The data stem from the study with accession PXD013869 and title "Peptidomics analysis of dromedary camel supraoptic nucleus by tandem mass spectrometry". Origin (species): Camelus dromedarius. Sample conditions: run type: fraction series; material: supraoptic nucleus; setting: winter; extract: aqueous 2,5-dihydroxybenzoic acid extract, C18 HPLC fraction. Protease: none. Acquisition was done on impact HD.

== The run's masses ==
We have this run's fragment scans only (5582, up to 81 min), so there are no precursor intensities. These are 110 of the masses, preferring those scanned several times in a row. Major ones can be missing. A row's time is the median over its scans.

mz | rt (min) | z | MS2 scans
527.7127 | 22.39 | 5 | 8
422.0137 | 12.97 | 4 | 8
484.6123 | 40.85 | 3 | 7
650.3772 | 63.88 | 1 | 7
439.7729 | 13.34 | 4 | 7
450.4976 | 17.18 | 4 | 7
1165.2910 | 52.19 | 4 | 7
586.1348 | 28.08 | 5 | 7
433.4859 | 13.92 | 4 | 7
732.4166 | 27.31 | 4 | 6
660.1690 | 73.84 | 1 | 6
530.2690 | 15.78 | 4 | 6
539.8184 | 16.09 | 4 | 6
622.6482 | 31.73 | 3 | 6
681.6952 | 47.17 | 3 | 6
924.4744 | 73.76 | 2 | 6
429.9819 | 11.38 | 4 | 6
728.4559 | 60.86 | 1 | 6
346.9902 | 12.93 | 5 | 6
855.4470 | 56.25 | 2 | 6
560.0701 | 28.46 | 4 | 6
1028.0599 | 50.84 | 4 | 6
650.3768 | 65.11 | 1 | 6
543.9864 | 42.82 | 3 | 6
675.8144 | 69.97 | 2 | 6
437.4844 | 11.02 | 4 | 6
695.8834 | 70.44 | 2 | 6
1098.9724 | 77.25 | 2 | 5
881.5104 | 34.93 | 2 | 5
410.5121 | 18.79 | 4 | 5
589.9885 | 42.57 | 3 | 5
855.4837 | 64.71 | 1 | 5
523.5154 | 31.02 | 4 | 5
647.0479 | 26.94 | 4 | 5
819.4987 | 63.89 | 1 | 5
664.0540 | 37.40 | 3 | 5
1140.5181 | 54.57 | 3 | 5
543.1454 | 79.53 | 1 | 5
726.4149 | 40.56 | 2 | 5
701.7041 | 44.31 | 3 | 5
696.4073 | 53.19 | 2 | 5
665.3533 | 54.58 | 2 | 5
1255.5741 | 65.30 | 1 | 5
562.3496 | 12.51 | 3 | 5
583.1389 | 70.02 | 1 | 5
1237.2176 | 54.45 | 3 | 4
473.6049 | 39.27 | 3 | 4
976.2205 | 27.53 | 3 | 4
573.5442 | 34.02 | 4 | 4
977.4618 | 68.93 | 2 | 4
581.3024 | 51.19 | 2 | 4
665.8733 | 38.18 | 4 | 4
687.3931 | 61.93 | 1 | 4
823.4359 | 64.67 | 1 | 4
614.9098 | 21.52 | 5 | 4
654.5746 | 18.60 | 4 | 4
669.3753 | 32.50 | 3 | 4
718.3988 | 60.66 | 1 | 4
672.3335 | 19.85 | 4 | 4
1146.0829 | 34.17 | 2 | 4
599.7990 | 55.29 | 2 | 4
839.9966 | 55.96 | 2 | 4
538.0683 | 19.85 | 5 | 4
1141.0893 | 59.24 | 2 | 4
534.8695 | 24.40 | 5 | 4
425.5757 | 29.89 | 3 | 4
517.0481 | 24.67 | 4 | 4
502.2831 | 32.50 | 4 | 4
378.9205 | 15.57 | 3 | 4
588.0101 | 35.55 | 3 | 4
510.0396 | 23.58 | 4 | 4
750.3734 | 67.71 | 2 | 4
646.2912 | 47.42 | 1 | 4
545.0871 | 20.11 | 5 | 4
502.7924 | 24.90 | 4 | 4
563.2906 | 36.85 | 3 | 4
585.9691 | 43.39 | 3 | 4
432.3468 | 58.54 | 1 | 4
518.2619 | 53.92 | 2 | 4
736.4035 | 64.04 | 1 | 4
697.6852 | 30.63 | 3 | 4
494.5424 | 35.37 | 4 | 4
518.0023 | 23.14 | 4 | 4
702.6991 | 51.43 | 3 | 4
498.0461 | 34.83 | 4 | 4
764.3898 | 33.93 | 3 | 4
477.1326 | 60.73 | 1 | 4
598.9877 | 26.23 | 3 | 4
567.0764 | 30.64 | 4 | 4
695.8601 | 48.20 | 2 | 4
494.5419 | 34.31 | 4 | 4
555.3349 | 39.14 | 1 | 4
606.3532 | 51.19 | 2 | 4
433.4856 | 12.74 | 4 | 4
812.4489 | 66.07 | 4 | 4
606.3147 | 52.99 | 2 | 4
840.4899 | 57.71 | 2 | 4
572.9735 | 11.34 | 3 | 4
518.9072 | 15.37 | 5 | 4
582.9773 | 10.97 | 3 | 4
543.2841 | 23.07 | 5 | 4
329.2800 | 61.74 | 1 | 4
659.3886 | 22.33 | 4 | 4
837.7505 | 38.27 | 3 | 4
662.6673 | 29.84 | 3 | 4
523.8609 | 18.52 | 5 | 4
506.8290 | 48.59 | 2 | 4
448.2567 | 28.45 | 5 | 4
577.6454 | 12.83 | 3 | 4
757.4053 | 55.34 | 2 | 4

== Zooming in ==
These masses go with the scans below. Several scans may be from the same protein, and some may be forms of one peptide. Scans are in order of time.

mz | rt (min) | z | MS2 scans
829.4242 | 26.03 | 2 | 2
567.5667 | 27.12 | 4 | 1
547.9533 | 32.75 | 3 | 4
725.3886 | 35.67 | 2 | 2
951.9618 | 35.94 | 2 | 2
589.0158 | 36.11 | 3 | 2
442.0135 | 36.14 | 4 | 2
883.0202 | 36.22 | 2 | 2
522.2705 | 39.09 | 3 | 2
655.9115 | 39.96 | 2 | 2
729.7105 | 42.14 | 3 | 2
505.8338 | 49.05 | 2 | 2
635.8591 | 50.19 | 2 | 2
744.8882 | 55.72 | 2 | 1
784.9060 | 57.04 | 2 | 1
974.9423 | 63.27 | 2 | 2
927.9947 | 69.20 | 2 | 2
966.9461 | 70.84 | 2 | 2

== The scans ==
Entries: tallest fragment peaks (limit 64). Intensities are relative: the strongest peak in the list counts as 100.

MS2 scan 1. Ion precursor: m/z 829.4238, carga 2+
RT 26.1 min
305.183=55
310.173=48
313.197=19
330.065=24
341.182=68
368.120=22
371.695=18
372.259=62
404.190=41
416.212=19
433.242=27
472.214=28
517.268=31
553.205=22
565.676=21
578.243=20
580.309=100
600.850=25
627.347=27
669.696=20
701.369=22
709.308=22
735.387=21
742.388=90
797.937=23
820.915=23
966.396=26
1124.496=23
Proposed sequence: FEEM[Oxidation]RKAGIFQSAK, fairly confident
From: Annexin (Annexin A4, A0A5N4D6Z5)
Peak labels: 305.183 y3 | 433.242 y4 | 580.309 y5 | 553.205 b4 | 709.308 b5 | 416.212 y4-NH3 | 820.915 parent-NH3 2+

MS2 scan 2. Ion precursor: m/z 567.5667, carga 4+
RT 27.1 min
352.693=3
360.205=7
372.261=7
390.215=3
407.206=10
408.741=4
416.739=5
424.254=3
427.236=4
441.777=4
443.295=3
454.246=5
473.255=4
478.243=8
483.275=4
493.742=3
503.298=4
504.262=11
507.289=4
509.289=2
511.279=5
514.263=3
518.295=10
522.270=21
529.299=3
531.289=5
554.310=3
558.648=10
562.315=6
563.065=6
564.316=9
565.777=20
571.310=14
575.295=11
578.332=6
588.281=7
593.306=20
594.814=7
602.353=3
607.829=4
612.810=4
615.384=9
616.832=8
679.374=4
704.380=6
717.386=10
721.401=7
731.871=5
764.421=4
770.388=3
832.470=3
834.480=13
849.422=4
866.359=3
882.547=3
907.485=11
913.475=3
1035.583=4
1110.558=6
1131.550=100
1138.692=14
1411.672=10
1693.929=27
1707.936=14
Proposed sequence: YSKKATLDKPTAELKAPAHTP, fairly confident
From: Pyridoxal phosphate homeostasis protein (PROSC, A0A5N4CFU6)
Peak labels: 522.270 y5 | 593.306 y6 | 721.401 y7 | 834.480 y8 | 616.832 y12 2+ | 507.289 b4 | 578.332 b5 | 679.374 b6 | 907.485 b8 | 454.246 b8 2+ | 1035.583 b9 | 518.295 b9 2+ | 717.386 b13 2+ | 407.206 y4-H2O | 504.262 y5-H2O | 575.295 y6-H2O | 704.380 y7-NH3 | 352.693 y7-NH3 2+ | 408.741 y8-H2O 2+ | 473.255 y9-H2O 2+ | 607.829 y12-H2O 2+ | 509.289 b9-H2O 2+ | 563.065 parent-H2O 4+

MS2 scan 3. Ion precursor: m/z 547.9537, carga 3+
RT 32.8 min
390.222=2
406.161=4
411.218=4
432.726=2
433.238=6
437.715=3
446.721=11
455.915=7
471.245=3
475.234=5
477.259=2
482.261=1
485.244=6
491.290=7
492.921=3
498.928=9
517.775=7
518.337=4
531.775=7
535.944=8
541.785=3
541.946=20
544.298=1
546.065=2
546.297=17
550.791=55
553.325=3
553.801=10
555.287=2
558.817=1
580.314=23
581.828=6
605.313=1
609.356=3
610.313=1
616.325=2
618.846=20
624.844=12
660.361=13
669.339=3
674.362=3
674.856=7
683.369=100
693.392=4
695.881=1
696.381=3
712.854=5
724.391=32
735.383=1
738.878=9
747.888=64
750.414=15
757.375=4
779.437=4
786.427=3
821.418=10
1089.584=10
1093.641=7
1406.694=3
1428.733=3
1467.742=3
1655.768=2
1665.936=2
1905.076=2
Proposed sequence: FEEMRKAGIFQSAK, confident
From: Annexin (Annexin A4, A0A5N4D6Z5)
Peak labels: 433.238 y4 | 580.314 y5 | 693.392 y6 | 750.414 y7 | 553.325 y10 2+ | 618.846 y11 2+ | 683.369 y12 2+ | 455.915 y12 3+ | 747.888 y13 2+ | 498.928 y13 3+ | 406.161 b3 | 446.721 b7 2+ | 475.234 b8 2+ | 531.775 b9 2+ | 605.313 b10 2+ | 669.339 b11 2+ | 712.854 b12 2+ | 674.362 y12-H2O 2+ | 674.856 y12-NH3 2+ | 738.878 y13-H2O 2+ | 437.715 b7-H2O 2+ | 1406.694 b12-H2O | 541.946 parent-H2O 3+

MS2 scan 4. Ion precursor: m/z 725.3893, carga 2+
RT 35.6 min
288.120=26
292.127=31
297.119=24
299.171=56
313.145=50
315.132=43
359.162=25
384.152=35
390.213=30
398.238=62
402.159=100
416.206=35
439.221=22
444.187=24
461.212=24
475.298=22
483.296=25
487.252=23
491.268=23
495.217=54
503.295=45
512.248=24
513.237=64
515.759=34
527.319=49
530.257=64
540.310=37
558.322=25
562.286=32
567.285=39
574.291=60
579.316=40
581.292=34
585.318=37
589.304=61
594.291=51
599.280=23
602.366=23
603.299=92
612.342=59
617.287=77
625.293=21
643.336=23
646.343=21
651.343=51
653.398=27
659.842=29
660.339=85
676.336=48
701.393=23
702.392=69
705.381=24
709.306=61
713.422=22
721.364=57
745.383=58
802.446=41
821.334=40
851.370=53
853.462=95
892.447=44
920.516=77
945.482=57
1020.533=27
Proposed sequence: GTENKSKFGANAIL, confident
From: Enolase (Cadr_000013178, A0A5N4DC45)
Peak labels: 558.322 y6 | 705.381 y7 | 920.516 y9 | 646.343 y12 2+ | 288.120 b3 | 402.159 b4 | 530.257 b5 | 617.287 b6 | 745.383 b7 | 892.447 b8 | 603.299 b12 2+ | 659.842 b13 2+ | 384.152 b4-H2O | 512.248 b5-H2O | 513.237 b5-NH3 | 599.280 b6-H2O | 594.291 b12-H2O 2+ | 299.171 int NAI

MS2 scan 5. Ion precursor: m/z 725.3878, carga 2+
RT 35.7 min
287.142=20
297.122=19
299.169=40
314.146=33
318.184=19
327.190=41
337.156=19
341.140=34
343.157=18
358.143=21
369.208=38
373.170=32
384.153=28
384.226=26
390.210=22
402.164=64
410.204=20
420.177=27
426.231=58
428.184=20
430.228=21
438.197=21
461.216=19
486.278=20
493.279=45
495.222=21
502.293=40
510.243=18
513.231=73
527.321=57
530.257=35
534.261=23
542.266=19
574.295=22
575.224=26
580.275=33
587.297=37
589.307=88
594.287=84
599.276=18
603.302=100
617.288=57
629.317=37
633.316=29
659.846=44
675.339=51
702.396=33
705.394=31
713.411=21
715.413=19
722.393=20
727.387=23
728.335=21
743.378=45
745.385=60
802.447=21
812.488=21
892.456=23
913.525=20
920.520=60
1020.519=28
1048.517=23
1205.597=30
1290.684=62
The same precursor as scan 4 and at about the same time. Recurring here: scan 4's b5, b6, b7, b8, b12 2+, b13 2+, y7 and y9.
Proposed sequence: GTENKSKFGANAIL, confident
From: Enolase (Cadr_000013178, A0A5N4DC45)
Peak labels: 705.394 y7 | 920.520 y9 | 402.164 b4 | 530.257 b5 | 617.288 b6 | 745.385 b7 | 892.456 b8 | 1020.519 b10 | 1205.597 b12 | 603.302 b12 2+ | 659.846 b13 2+ | 384.153 b4-H2O | 513.231 b5-NH3 | 599.276 b6-H2O | 727.387 b7-H2O | 594.287 b12-H2O 2+ | 314.146 int GANA

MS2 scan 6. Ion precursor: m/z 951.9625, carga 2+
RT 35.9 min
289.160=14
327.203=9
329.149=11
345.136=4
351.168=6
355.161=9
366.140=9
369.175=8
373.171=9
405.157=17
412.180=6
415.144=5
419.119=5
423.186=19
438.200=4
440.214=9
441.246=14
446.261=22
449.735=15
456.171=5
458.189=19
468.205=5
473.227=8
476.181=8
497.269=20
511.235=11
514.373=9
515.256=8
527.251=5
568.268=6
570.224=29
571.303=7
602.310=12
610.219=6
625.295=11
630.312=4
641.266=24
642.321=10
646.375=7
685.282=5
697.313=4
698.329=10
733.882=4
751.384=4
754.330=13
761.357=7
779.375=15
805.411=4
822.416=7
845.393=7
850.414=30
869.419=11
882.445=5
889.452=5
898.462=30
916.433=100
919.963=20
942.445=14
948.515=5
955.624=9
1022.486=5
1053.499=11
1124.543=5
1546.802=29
Proposed sequence: NVINGGSHAGNKLAM[Oxidation]QEF, confident
From: Enolase (Cadr_000013178, A0A5N4DC45)
Peak labels: 423.186 y3 | 570.224 y4 | 641.266 y5 | 754.330 y6 | 882.445 y7 | 1053.499 y9 | 527.251 y9 2+ | 1124.543 y10 | 845.393 y16 2+ | 327.203 b3 | 441.246 b4 | 642.321 b7 | 779.375 b8 | 850.414 b9 | 511.235 b11 2+ | 869.419 b17 2+ | 625.295 b7-NH3 | 761.357 b8-H2O | 751.384 a8 | 822.416 a9 | 919.963 parent-CH4SO 2+ | 476.181 int AM[Oxidation]QE

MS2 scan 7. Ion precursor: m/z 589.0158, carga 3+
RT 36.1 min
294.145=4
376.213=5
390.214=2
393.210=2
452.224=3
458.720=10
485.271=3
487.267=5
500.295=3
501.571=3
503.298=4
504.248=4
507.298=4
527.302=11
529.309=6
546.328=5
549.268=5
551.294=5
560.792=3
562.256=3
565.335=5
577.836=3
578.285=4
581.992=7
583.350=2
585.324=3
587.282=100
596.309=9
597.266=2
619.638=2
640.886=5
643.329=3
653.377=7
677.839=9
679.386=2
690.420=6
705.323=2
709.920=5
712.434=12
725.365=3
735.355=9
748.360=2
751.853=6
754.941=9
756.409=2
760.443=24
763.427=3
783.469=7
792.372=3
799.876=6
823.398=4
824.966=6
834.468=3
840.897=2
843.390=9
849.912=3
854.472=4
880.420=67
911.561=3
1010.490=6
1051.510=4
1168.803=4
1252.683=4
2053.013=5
Proposed sequence: AGKEVAAQVKAPLVLRD, fairly confident
From: Parkinson disease protein 7 homolog (Cadr_000013169, A0A5N4DDL3)
Peak labels: 712.434 y6 | 783.469 y7 | 911.561 y8 | 640.886 y12 2+ | 690.420 y13 2+ | 754.941 y14 2+ | 546.328 y15 3+ | 565.335 y16 3+ | 485.271 b5 | 854.472 b9 | 527.302 b11 2+

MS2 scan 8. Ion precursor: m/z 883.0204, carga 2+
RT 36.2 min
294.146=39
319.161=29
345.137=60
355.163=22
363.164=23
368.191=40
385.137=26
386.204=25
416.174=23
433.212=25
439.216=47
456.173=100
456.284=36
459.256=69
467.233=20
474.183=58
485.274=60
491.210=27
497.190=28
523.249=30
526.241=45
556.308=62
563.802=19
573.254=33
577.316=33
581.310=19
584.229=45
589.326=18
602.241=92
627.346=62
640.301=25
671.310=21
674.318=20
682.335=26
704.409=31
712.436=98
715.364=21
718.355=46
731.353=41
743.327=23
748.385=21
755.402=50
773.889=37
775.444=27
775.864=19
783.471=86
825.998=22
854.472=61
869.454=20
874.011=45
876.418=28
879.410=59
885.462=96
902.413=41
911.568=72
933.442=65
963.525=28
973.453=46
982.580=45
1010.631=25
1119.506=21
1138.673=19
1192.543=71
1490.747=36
The same neutral mass as scan 7, at another charge and at about the same time. Recurring here: scan 7's b5, b9, y6, y7 and y8.
Proposed sequence: AGKEVAAQVKAPLVLRD, confident
From: Parkinson disease protein 7 homolog (Cadr_000013169, A0A5N4DDL3)
Peak labels: 712.436 y6 | 783.471 y7 | 911.568 y8 | 456.284 y8 2+ | 1010.631 y9 | 386.204 b4 | 485.274 b5 | 556.308 b6 | 627.346 b7 | 755.402 b8 | 854.472 b9 | 982.580 b10 | 368.191 b4-H2O | 874.011 parent-H2O 2+

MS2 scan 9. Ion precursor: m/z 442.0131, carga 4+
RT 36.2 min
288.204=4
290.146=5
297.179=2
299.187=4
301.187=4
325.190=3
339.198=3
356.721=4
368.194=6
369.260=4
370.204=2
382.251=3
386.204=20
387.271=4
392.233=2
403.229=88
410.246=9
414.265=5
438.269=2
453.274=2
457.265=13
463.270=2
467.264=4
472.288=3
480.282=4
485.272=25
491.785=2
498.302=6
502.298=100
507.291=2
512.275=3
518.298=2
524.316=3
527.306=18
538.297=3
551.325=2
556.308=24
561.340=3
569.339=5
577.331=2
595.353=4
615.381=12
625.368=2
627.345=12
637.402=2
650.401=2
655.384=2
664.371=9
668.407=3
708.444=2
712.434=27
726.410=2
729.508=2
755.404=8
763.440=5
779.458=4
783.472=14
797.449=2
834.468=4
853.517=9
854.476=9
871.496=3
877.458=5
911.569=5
The same neutral mass as scan 7, in a different charge state and at about the same time. The peaks in common include that scan's b5, b9, b11 2+, y6, y7 and y8.
Proposed sequence: AGKEVAAQVKAPLVLRD, confident
From: Parkinson disease protein 7 homolog (Cadr_000013169, A0A5N4DDL3)
Peak labels: 290.146 y2 | 403.229 y3 | 502.298 y4 | 615.381 y5 | 712.434 y6 | 356.721 y6 2+ | 783.472 y7 | 911.569 y8 | 386.204 b4 | 485.272 b5 | 556.308 b6 | 627.345 b7 | 755.404 b8 | 854.476 b9 | 491.785 b10 2+ | 527.306 b11 2+ | 299.187 y5-H2O 2+ | 561.340 y10-NH3 2+ | 368.194 b4-H2O | 467.264 b5-H2O | 538.297 b6-H2O | 518.298 b11-H2O 2+ | 369.260 int VLR

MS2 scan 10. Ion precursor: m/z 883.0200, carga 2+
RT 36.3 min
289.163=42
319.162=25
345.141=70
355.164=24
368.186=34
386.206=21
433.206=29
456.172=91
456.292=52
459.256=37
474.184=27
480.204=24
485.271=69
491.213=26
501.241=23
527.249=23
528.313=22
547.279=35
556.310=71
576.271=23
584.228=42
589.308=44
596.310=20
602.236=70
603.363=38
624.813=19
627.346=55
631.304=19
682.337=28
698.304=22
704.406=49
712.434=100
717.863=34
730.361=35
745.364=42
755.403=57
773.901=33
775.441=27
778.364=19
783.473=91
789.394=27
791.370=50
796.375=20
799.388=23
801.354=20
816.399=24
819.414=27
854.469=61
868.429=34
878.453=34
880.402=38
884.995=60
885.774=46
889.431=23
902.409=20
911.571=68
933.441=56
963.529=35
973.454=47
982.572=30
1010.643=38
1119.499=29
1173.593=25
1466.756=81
The same neutral mass as scan 7, at another charge and at about the same time. Shared peaks include that scan's b5, b9, y6, y7 and y8.
Proposed sequence: AGKEVAAQVKAPLVLRD, confident
From: Parkinson disease protein 7 homolog (Cadr_000013169, A0A5N4DDL3)
Peak labels: 712.434 y6 | 783.473 y7 | 911.571 y8 | 456.292 y8 2+ | 1010.643 y9 | 386.206 b4 | 485.271 b5 | 556.310 b6 | 627.346 b7 | 755.403 b8 | 854.469 b9 | 982.572 b10 | 368.186 b4-H2O | 528.313 a6

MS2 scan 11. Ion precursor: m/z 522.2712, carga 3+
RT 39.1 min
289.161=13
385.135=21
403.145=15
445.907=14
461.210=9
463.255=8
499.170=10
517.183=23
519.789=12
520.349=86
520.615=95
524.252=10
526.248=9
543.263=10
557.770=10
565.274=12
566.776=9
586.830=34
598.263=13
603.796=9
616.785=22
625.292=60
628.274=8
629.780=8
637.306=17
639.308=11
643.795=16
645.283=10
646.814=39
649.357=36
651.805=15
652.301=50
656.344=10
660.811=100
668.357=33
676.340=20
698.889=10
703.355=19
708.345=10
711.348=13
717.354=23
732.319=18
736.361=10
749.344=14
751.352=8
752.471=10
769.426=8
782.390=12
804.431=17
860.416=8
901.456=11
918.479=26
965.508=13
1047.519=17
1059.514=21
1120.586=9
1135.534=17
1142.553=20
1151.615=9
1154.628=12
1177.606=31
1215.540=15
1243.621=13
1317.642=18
Relative to scan 4, this peptide measures about 115.03 Da heavier. Moved by the same mass: scan 4's b3 to 403.145 (b4 here), b4 to 517.183 (b5 here), b5 to 645.283 (b6 here), b6 to 732.319 (b7 here), b7 to 860.416 (b8 here).
Proposed sequence: DGTENKSKFGANAIL, confident
From: Enolase (Cadr_000013178, A0A5N4DC45)
Peak labels: 403.145 b4 | 517.183 b5 | 645.283 b6 | 732.319 b7 | 860.416 b8 | 1135.534 b11 | 625.292 b12 2+ | 660.811 b13 2+ | 717.354 b14 2+ | 385.135 b4-H2O | 616.785 b12-NH3 2+ | 651.805 b13-H2O 2+ | 652.301 b13-NH3 2+ | 708.345 b14-H2O 2+

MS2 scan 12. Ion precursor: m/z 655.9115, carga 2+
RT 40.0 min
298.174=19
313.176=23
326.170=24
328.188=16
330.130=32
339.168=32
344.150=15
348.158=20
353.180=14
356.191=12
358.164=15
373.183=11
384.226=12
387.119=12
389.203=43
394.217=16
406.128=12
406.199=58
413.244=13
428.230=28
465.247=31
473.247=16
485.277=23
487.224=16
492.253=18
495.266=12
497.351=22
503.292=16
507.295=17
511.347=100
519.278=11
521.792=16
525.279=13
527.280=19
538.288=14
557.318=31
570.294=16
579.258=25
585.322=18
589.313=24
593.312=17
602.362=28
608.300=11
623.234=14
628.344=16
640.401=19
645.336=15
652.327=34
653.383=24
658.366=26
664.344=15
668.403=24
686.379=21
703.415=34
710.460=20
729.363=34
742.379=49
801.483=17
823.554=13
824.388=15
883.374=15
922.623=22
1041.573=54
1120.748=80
Proposed sequence: [Acetyl]-AAIRKKLVVVGD, leaning or AAIRKK[Acetyl]LVVVGD, doubtful
From: Rho-related GTP-binding protein RhoB (Cadr_000017851, A0A5N4D6M0)
Peak labels for the leading candidate: 389.203 y4 | 298.174 b3 | 710.460 b6 | 823.554 b7 | 922.623 b8 | 511.347 b9 2+ | 1120.748 b10

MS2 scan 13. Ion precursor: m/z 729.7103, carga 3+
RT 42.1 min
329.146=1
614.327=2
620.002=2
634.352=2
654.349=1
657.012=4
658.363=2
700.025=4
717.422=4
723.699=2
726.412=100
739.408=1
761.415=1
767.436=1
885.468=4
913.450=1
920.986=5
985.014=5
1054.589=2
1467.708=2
Proposed sequence: VKKEEFPTDLKPEEVAQEA, fairly confident
From: Beta-synuclein (Cadr_000025806, A0A5N4CLT3)
Peak labels: 761.415 b6 | 658.363 b11 2+ | 885.468 b15 2+ | 920.986 b16 2+ | 985.014 b17 2+ | 329.146 y3-H2O | 723.699 parent-H2O 3+

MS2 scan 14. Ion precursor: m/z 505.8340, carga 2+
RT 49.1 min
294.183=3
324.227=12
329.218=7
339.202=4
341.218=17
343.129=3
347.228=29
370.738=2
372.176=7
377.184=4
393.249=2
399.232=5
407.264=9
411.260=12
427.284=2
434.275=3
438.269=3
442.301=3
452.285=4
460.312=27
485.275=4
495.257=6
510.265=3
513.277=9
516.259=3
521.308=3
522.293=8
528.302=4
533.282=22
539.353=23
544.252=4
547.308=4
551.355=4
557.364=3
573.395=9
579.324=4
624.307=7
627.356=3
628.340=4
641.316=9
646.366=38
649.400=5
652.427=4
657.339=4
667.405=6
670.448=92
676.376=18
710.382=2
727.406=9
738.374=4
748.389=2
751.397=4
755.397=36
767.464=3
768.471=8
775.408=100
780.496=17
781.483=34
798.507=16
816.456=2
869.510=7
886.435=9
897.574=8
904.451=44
Proposed sequence: IVQPIISKL, confident
From: Endoplasmic reticulum chaperone BIP (Cadr_000016237, A0A5N4E8L1)
Peak labels: 347.228 y3 | 460.312 y4 | 573.395 y5 | 670.448 y6 | 798.507 y7 | 897.574 y8 | 341.218 b3 | 438.269 b4 | 551.355 b5 | 329.218 y3-H2O | 442.301 y4-H2O | 780.496 y7-H2O | 781.483 y7-NH3 | 324.227 int PII | 339.202 int QPI | 411.260 int PIIS | 452.285 int QPII | 539.353 int PIISK

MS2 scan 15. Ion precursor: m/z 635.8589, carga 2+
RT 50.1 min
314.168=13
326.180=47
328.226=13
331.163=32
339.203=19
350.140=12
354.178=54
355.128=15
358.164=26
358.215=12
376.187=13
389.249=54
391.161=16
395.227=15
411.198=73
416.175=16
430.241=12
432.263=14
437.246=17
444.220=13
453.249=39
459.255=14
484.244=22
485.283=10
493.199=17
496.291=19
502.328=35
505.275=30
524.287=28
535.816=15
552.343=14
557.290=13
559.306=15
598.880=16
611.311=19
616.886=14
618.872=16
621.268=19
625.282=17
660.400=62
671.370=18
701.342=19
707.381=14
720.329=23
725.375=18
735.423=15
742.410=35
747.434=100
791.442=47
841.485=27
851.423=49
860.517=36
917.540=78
Proposed sequence: AGGPAGLSSALLRT, fairly confident
From: Succinate-semialdehyde dehydrogenase (Cadr_000022331, A0A5N4CRV5)
Peak labels: 389.249 y3 | 502.328 y4 | 660.400 y6 | 747.434 y7 | 860.517 y8 | 917.540 y9 | 354.178 b5 | 411.198 b6 | 524.287 b7 | 611.311 b8 | 326.180 a5 | 339.203 int PAGL

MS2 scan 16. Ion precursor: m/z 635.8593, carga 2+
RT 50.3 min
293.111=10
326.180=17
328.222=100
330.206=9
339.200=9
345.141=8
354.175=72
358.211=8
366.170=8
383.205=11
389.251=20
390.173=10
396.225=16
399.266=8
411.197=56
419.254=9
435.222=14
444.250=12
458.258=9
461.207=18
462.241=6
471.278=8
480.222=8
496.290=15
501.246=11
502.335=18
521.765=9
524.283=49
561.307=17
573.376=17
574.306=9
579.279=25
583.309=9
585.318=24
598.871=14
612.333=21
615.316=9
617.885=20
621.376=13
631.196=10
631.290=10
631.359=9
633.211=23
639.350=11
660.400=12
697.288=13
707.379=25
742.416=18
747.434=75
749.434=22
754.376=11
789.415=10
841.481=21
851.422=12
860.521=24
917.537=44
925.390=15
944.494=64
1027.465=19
The same precursor as scan 15 and at about the same time. Recurring here: scan 15's b6, b7, y3, y4, y6, y7, y8 and y9.
Proposed sequence: AGGPAGLSSALLRT, confident
From: Succinate-semialdehyde dehydrogenase (Cadr_000022331, A0A5N4CRV5)
Peak labels: 389.251 y3 | 502.335 y4 | 573.376 y5 | 660.400 y6 | 747.434 y7 | 860.521 y8 | 917.537 y9 | 354.175 b5 | 411.197 b6 | 524.283 b7 | 326.180 a5 | 383.205 a6 | 496.290 a7 | 339.200 int PAGL

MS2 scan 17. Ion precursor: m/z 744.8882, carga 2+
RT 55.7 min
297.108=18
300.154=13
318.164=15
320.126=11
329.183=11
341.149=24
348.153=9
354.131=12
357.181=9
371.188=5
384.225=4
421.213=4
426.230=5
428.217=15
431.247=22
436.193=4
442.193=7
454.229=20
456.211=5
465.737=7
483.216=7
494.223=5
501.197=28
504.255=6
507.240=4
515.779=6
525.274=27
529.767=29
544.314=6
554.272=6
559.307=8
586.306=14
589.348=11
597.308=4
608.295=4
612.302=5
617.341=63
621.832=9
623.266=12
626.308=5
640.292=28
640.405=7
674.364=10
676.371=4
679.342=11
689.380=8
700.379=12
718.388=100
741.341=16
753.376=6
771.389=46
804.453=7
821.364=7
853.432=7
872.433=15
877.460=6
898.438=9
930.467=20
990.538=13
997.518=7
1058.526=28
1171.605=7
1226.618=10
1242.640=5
Proposed sequence: PSRYITPDQLADL, confident
From: Enolase (Cadr_000013178, A0A5N4DC45)
Peak labels: 318.164 y3 | 431.247 y4 | 559.307 y5 | 771.389 y7 | 872.433 y8 | 504.255 b4 | 617.341 b5 | 718.388 b6 | 930.467 b8 | 465.737 b8 2+ | 1058.526 b9 | 529.767 b9 2+ | 1171.605 b10 | 586.306 b10 2+ | 1242.640 b11 | 621.832 b11 2+ | 679.342 b12 2+ | 300.154 y3-H2O | 753.376 y7-H2O | 700.379 b6-H2O | 589.348 a5 | 442.193 int TPDQ | 454.229 int PDQL | 640.292 int PDQLAD

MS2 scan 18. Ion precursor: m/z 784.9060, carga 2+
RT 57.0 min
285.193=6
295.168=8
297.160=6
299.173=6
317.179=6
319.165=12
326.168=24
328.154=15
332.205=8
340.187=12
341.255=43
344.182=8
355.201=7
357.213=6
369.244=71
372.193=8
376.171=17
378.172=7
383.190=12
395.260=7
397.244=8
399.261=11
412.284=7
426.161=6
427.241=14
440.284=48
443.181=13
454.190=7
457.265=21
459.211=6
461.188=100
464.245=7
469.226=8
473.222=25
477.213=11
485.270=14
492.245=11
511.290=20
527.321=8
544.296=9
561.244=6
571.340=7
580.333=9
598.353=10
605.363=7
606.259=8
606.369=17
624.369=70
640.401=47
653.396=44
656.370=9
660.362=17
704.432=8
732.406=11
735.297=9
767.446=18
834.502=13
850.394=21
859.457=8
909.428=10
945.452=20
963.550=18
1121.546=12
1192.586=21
Proposed sequence: PGIDKLPIEETLED, confident
From: DCC-interacting protein 13-alpha (Cadr_000020478, A0A5N4CZB9)
Peak labels: 376.171 y3 | 477.213 y4 | 606.259 y5 | 735.297 y6 | 945.452 y8 | 383.190 b4 | 511.290 b5 | 624.369 b6 | 834.502 b8 | 963.550 b9 | 459.211 y4-H2O | 606.369 b6-H2O | 326.168 int ETL-H2O | 340.187 int PIE | 344.182 int ETL | 357.213 int IDK | 469.226 int PIEE | 473.222 int IEET

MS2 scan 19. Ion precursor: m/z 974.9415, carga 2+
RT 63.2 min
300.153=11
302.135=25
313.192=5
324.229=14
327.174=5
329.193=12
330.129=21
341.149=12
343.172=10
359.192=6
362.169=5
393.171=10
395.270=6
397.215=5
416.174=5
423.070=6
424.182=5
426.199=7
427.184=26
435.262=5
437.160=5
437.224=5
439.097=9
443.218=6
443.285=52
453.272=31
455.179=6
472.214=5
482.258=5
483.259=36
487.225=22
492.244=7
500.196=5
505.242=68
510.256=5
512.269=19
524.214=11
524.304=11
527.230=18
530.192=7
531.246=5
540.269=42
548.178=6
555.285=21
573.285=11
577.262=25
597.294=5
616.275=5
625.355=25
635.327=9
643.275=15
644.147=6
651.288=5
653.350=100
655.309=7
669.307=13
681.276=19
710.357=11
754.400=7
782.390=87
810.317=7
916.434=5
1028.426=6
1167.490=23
Proposed sequence: AEEPLIEPLM[Oxidation]EPEGESY, confident
From: Beta-synuclein (Cadr_000025806, A0A5N4CLT3)
Peak labels: 455.179 y4 | 681.276 y6 | 810.317 y7 | 1167.490 y10 | 330.129 b3 | 427.184 b4 | 540.269 b5 | 653.350 b6 | 782.390 b7 | 437.160 y4-H2O | 302.135 a3 | 512.269 a5 | 625.355 a6 | 754.400 a7 | 324.229 int PLI | 453.272 int EPLI | 487.225 int EPLM[Oxidation] | 500.196 int PEGES

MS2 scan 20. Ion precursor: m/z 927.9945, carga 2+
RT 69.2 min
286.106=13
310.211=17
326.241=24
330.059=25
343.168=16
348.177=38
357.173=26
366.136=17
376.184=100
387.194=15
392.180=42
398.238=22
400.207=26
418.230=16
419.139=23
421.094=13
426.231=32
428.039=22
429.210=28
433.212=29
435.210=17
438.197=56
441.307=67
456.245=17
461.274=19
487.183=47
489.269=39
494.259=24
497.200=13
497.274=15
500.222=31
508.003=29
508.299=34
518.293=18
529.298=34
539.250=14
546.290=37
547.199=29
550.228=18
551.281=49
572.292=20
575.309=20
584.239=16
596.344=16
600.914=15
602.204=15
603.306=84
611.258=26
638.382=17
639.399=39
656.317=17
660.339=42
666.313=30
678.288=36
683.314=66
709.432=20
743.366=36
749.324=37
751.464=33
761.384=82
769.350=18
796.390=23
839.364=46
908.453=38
Proposed sequence: LVIPNTLAVNAAQDSTDL, fairly confident
From: T-complex protein 1 subunit alpha (Cadr_000010576, A0A5N4DX49)
Peak labels: 348.177 y3 | 550.228 y5 | 678.288 y6 | 749.324 y7 | 326.241 b3 | 638.382 b6 | 751.464 b7

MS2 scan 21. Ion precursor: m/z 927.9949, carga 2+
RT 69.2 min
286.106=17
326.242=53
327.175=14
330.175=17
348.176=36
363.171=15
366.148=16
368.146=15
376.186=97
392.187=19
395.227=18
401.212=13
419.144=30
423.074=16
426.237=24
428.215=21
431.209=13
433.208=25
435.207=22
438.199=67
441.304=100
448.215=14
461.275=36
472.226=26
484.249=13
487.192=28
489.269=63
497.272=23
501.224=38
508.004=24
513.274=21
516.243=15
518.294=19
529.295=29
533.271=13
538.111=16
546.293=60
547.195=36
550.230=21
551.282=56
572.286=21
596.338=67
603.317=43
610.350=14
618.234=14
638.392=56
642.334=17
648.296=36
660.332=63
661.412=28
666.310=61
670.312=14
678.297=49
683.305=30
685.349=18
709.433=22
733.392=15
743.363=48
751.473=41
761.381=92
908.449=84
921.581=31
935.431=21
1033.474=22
Same precursor as scan 20 and at about the same time. Recurring here: that scan's b3, b6, b7, y3, y5 and y6.
Proposed sequence: LVIPNTLAVNAAQDSTDL, confident
From: T-complex protein 1 subunit alpha (Cadr_000010576, A0A5N4DX49)
Peak labels: 348.176 y3 | 435.207 y4 | 550.230 y5 | 678.297 y6 | 1033.474 y10 | 326.242 b3 | 638.392 b6 | 751.473 b7 | 921.581 b9

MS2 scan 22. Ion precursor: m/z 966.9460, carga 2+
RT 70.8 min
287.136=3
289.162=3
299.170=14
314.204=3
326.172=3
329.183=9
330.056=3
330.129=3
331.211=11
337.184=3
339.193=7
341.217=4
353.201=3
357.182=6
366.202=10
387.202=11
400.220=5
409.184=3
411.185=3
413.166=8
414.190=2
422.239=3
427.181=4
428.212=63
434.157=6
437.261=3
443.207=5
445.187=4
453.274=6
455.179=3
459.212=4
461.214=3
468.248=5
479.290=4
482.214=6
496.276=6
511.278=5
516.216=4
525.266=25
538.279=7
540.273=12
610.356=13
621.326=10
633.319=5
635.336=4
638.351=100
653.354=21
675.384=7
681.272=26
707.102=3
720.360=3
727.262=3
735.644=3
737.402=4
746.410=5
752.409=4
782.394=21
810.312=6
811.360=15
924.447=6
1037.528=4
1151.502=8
Relative to scan 19, this peptide measures about 15.99 Da lighter. Recurring here: that scan's b3, b4, b5, b6, b7, y4, y6 and y7. Moved by the same mass: scan 19's y10 to 1151.502.
Proposed sequence: AEEPLIEPLMEPEGESY, confident
From: Beta-synuclein (Cadr_000025806, A0A5N4CLT3)
Peak labels: 455.179 y4 | 681.272 y6 | 810.312 y7 | 1151.502 y10 | 330.129 b3 | 427.181 b4 | 540.273 b5 | 653.354 b6 | 782.394 b7 | 635.336 b6-H2O

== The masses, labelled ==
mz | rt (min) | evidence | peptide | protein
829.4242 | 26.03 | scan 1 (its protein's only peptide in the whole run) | FEEM[Oxidation]RKAGIFQSAK | Annexin A4 (rests on one peptide)
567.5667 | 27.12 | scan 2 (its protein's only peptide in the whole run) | YSKKATLDKPTAELKAPAHTP | PROSC (rests on one peptide)
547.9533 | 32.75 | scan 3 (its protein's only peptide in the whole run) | FEEMRKAGIFQSAK | Annexin A4 (rests on one peptide)
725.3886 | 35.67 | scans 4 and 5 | GTENKSKFGANAIL | Enolase (A0A5N4DC45)
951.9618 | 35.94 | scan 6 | NVINGGSHAGNKLAM[Oxidation]QEF | Enolase (A0A5N4DC45)
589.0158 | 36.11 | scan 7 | AGKEVAAQVKAPLVLRD | Parkinson disease protein 7 homolog (A0A5N4DDL3)
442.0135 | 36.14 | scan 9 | AGKEVAAQVKAPLVLRD | Parkinson disease protein 7 homolog (A0A5N4DDL3)
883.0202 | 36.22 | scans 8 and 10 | AGKEVAAQVKAPLVLRD | Parkinson disease protein 7 homolog (A0A5N4DDL3)
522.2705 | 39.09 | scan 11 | DGTENKSKFGANAIL | Enolase (A0A5N4DC45)
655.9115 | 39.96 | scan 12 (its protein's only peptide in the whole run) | [Acetyl]-AAIRKKLVVVGD (site uncertain) | Rho-related GTP-binding protein RhoB (A0A5N4D6M0) (rests on one peptide)
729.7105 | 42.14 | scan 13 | VKKEEFPTDLKPEEVAQEA | Beta-synuclein (A0A5N4CLT3)
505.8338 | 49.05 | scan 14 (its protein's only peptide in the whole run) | IVQPIISKL | Endoplasmic reticulum chaperone BIP (A0A5N4E8L1) (rests on one peptide)
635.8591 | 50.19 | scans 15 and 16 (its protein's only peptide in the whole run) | AGGPAGLSSALLRT | Succinate-semialdehyde dehydrogenase (A0A5N4CRV5) (rests on one peptide)
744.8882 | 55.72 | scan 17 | PSRYITPDQLADL | Enolase (A0A5N4DC45)
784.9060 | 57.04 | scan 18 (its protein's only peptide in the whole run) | PGIDKLPIEETLED | DCC-interacting protein 13-alpha (A0A5N4CZB9) (rests on one peptide)
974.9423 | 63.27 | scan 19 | AEEPLIEPLM[Oxidation]EPEGESY | Beta-synuclein (A0A5N4CLT3)
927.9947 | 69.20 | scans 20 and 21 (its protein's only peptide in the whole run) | LVIPNTLAVNAAQDSTDL | T-complex protein 1 subunit alpha (A0A5N4DX49) (rests on one peptide)
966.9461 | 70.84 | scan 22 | AEEPLIEPLMEPEGESY | Beta-synuclein (A0A5N4CLT3)

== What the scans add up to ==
- Scans 4, 5, 6, 11 and 17: 4 peptides of Enolase (Cadr_000013178, A0A5N4DC45). These scans cover residues 108-122, 161-178 and 277-289 of its 444 residues.
- Scans 13, 19 and 22: 2 peptides of Beta-synuclein (Cadr_000025806, A0A5N4CLT3). These scans cover residues 70-105 of its 120 residues.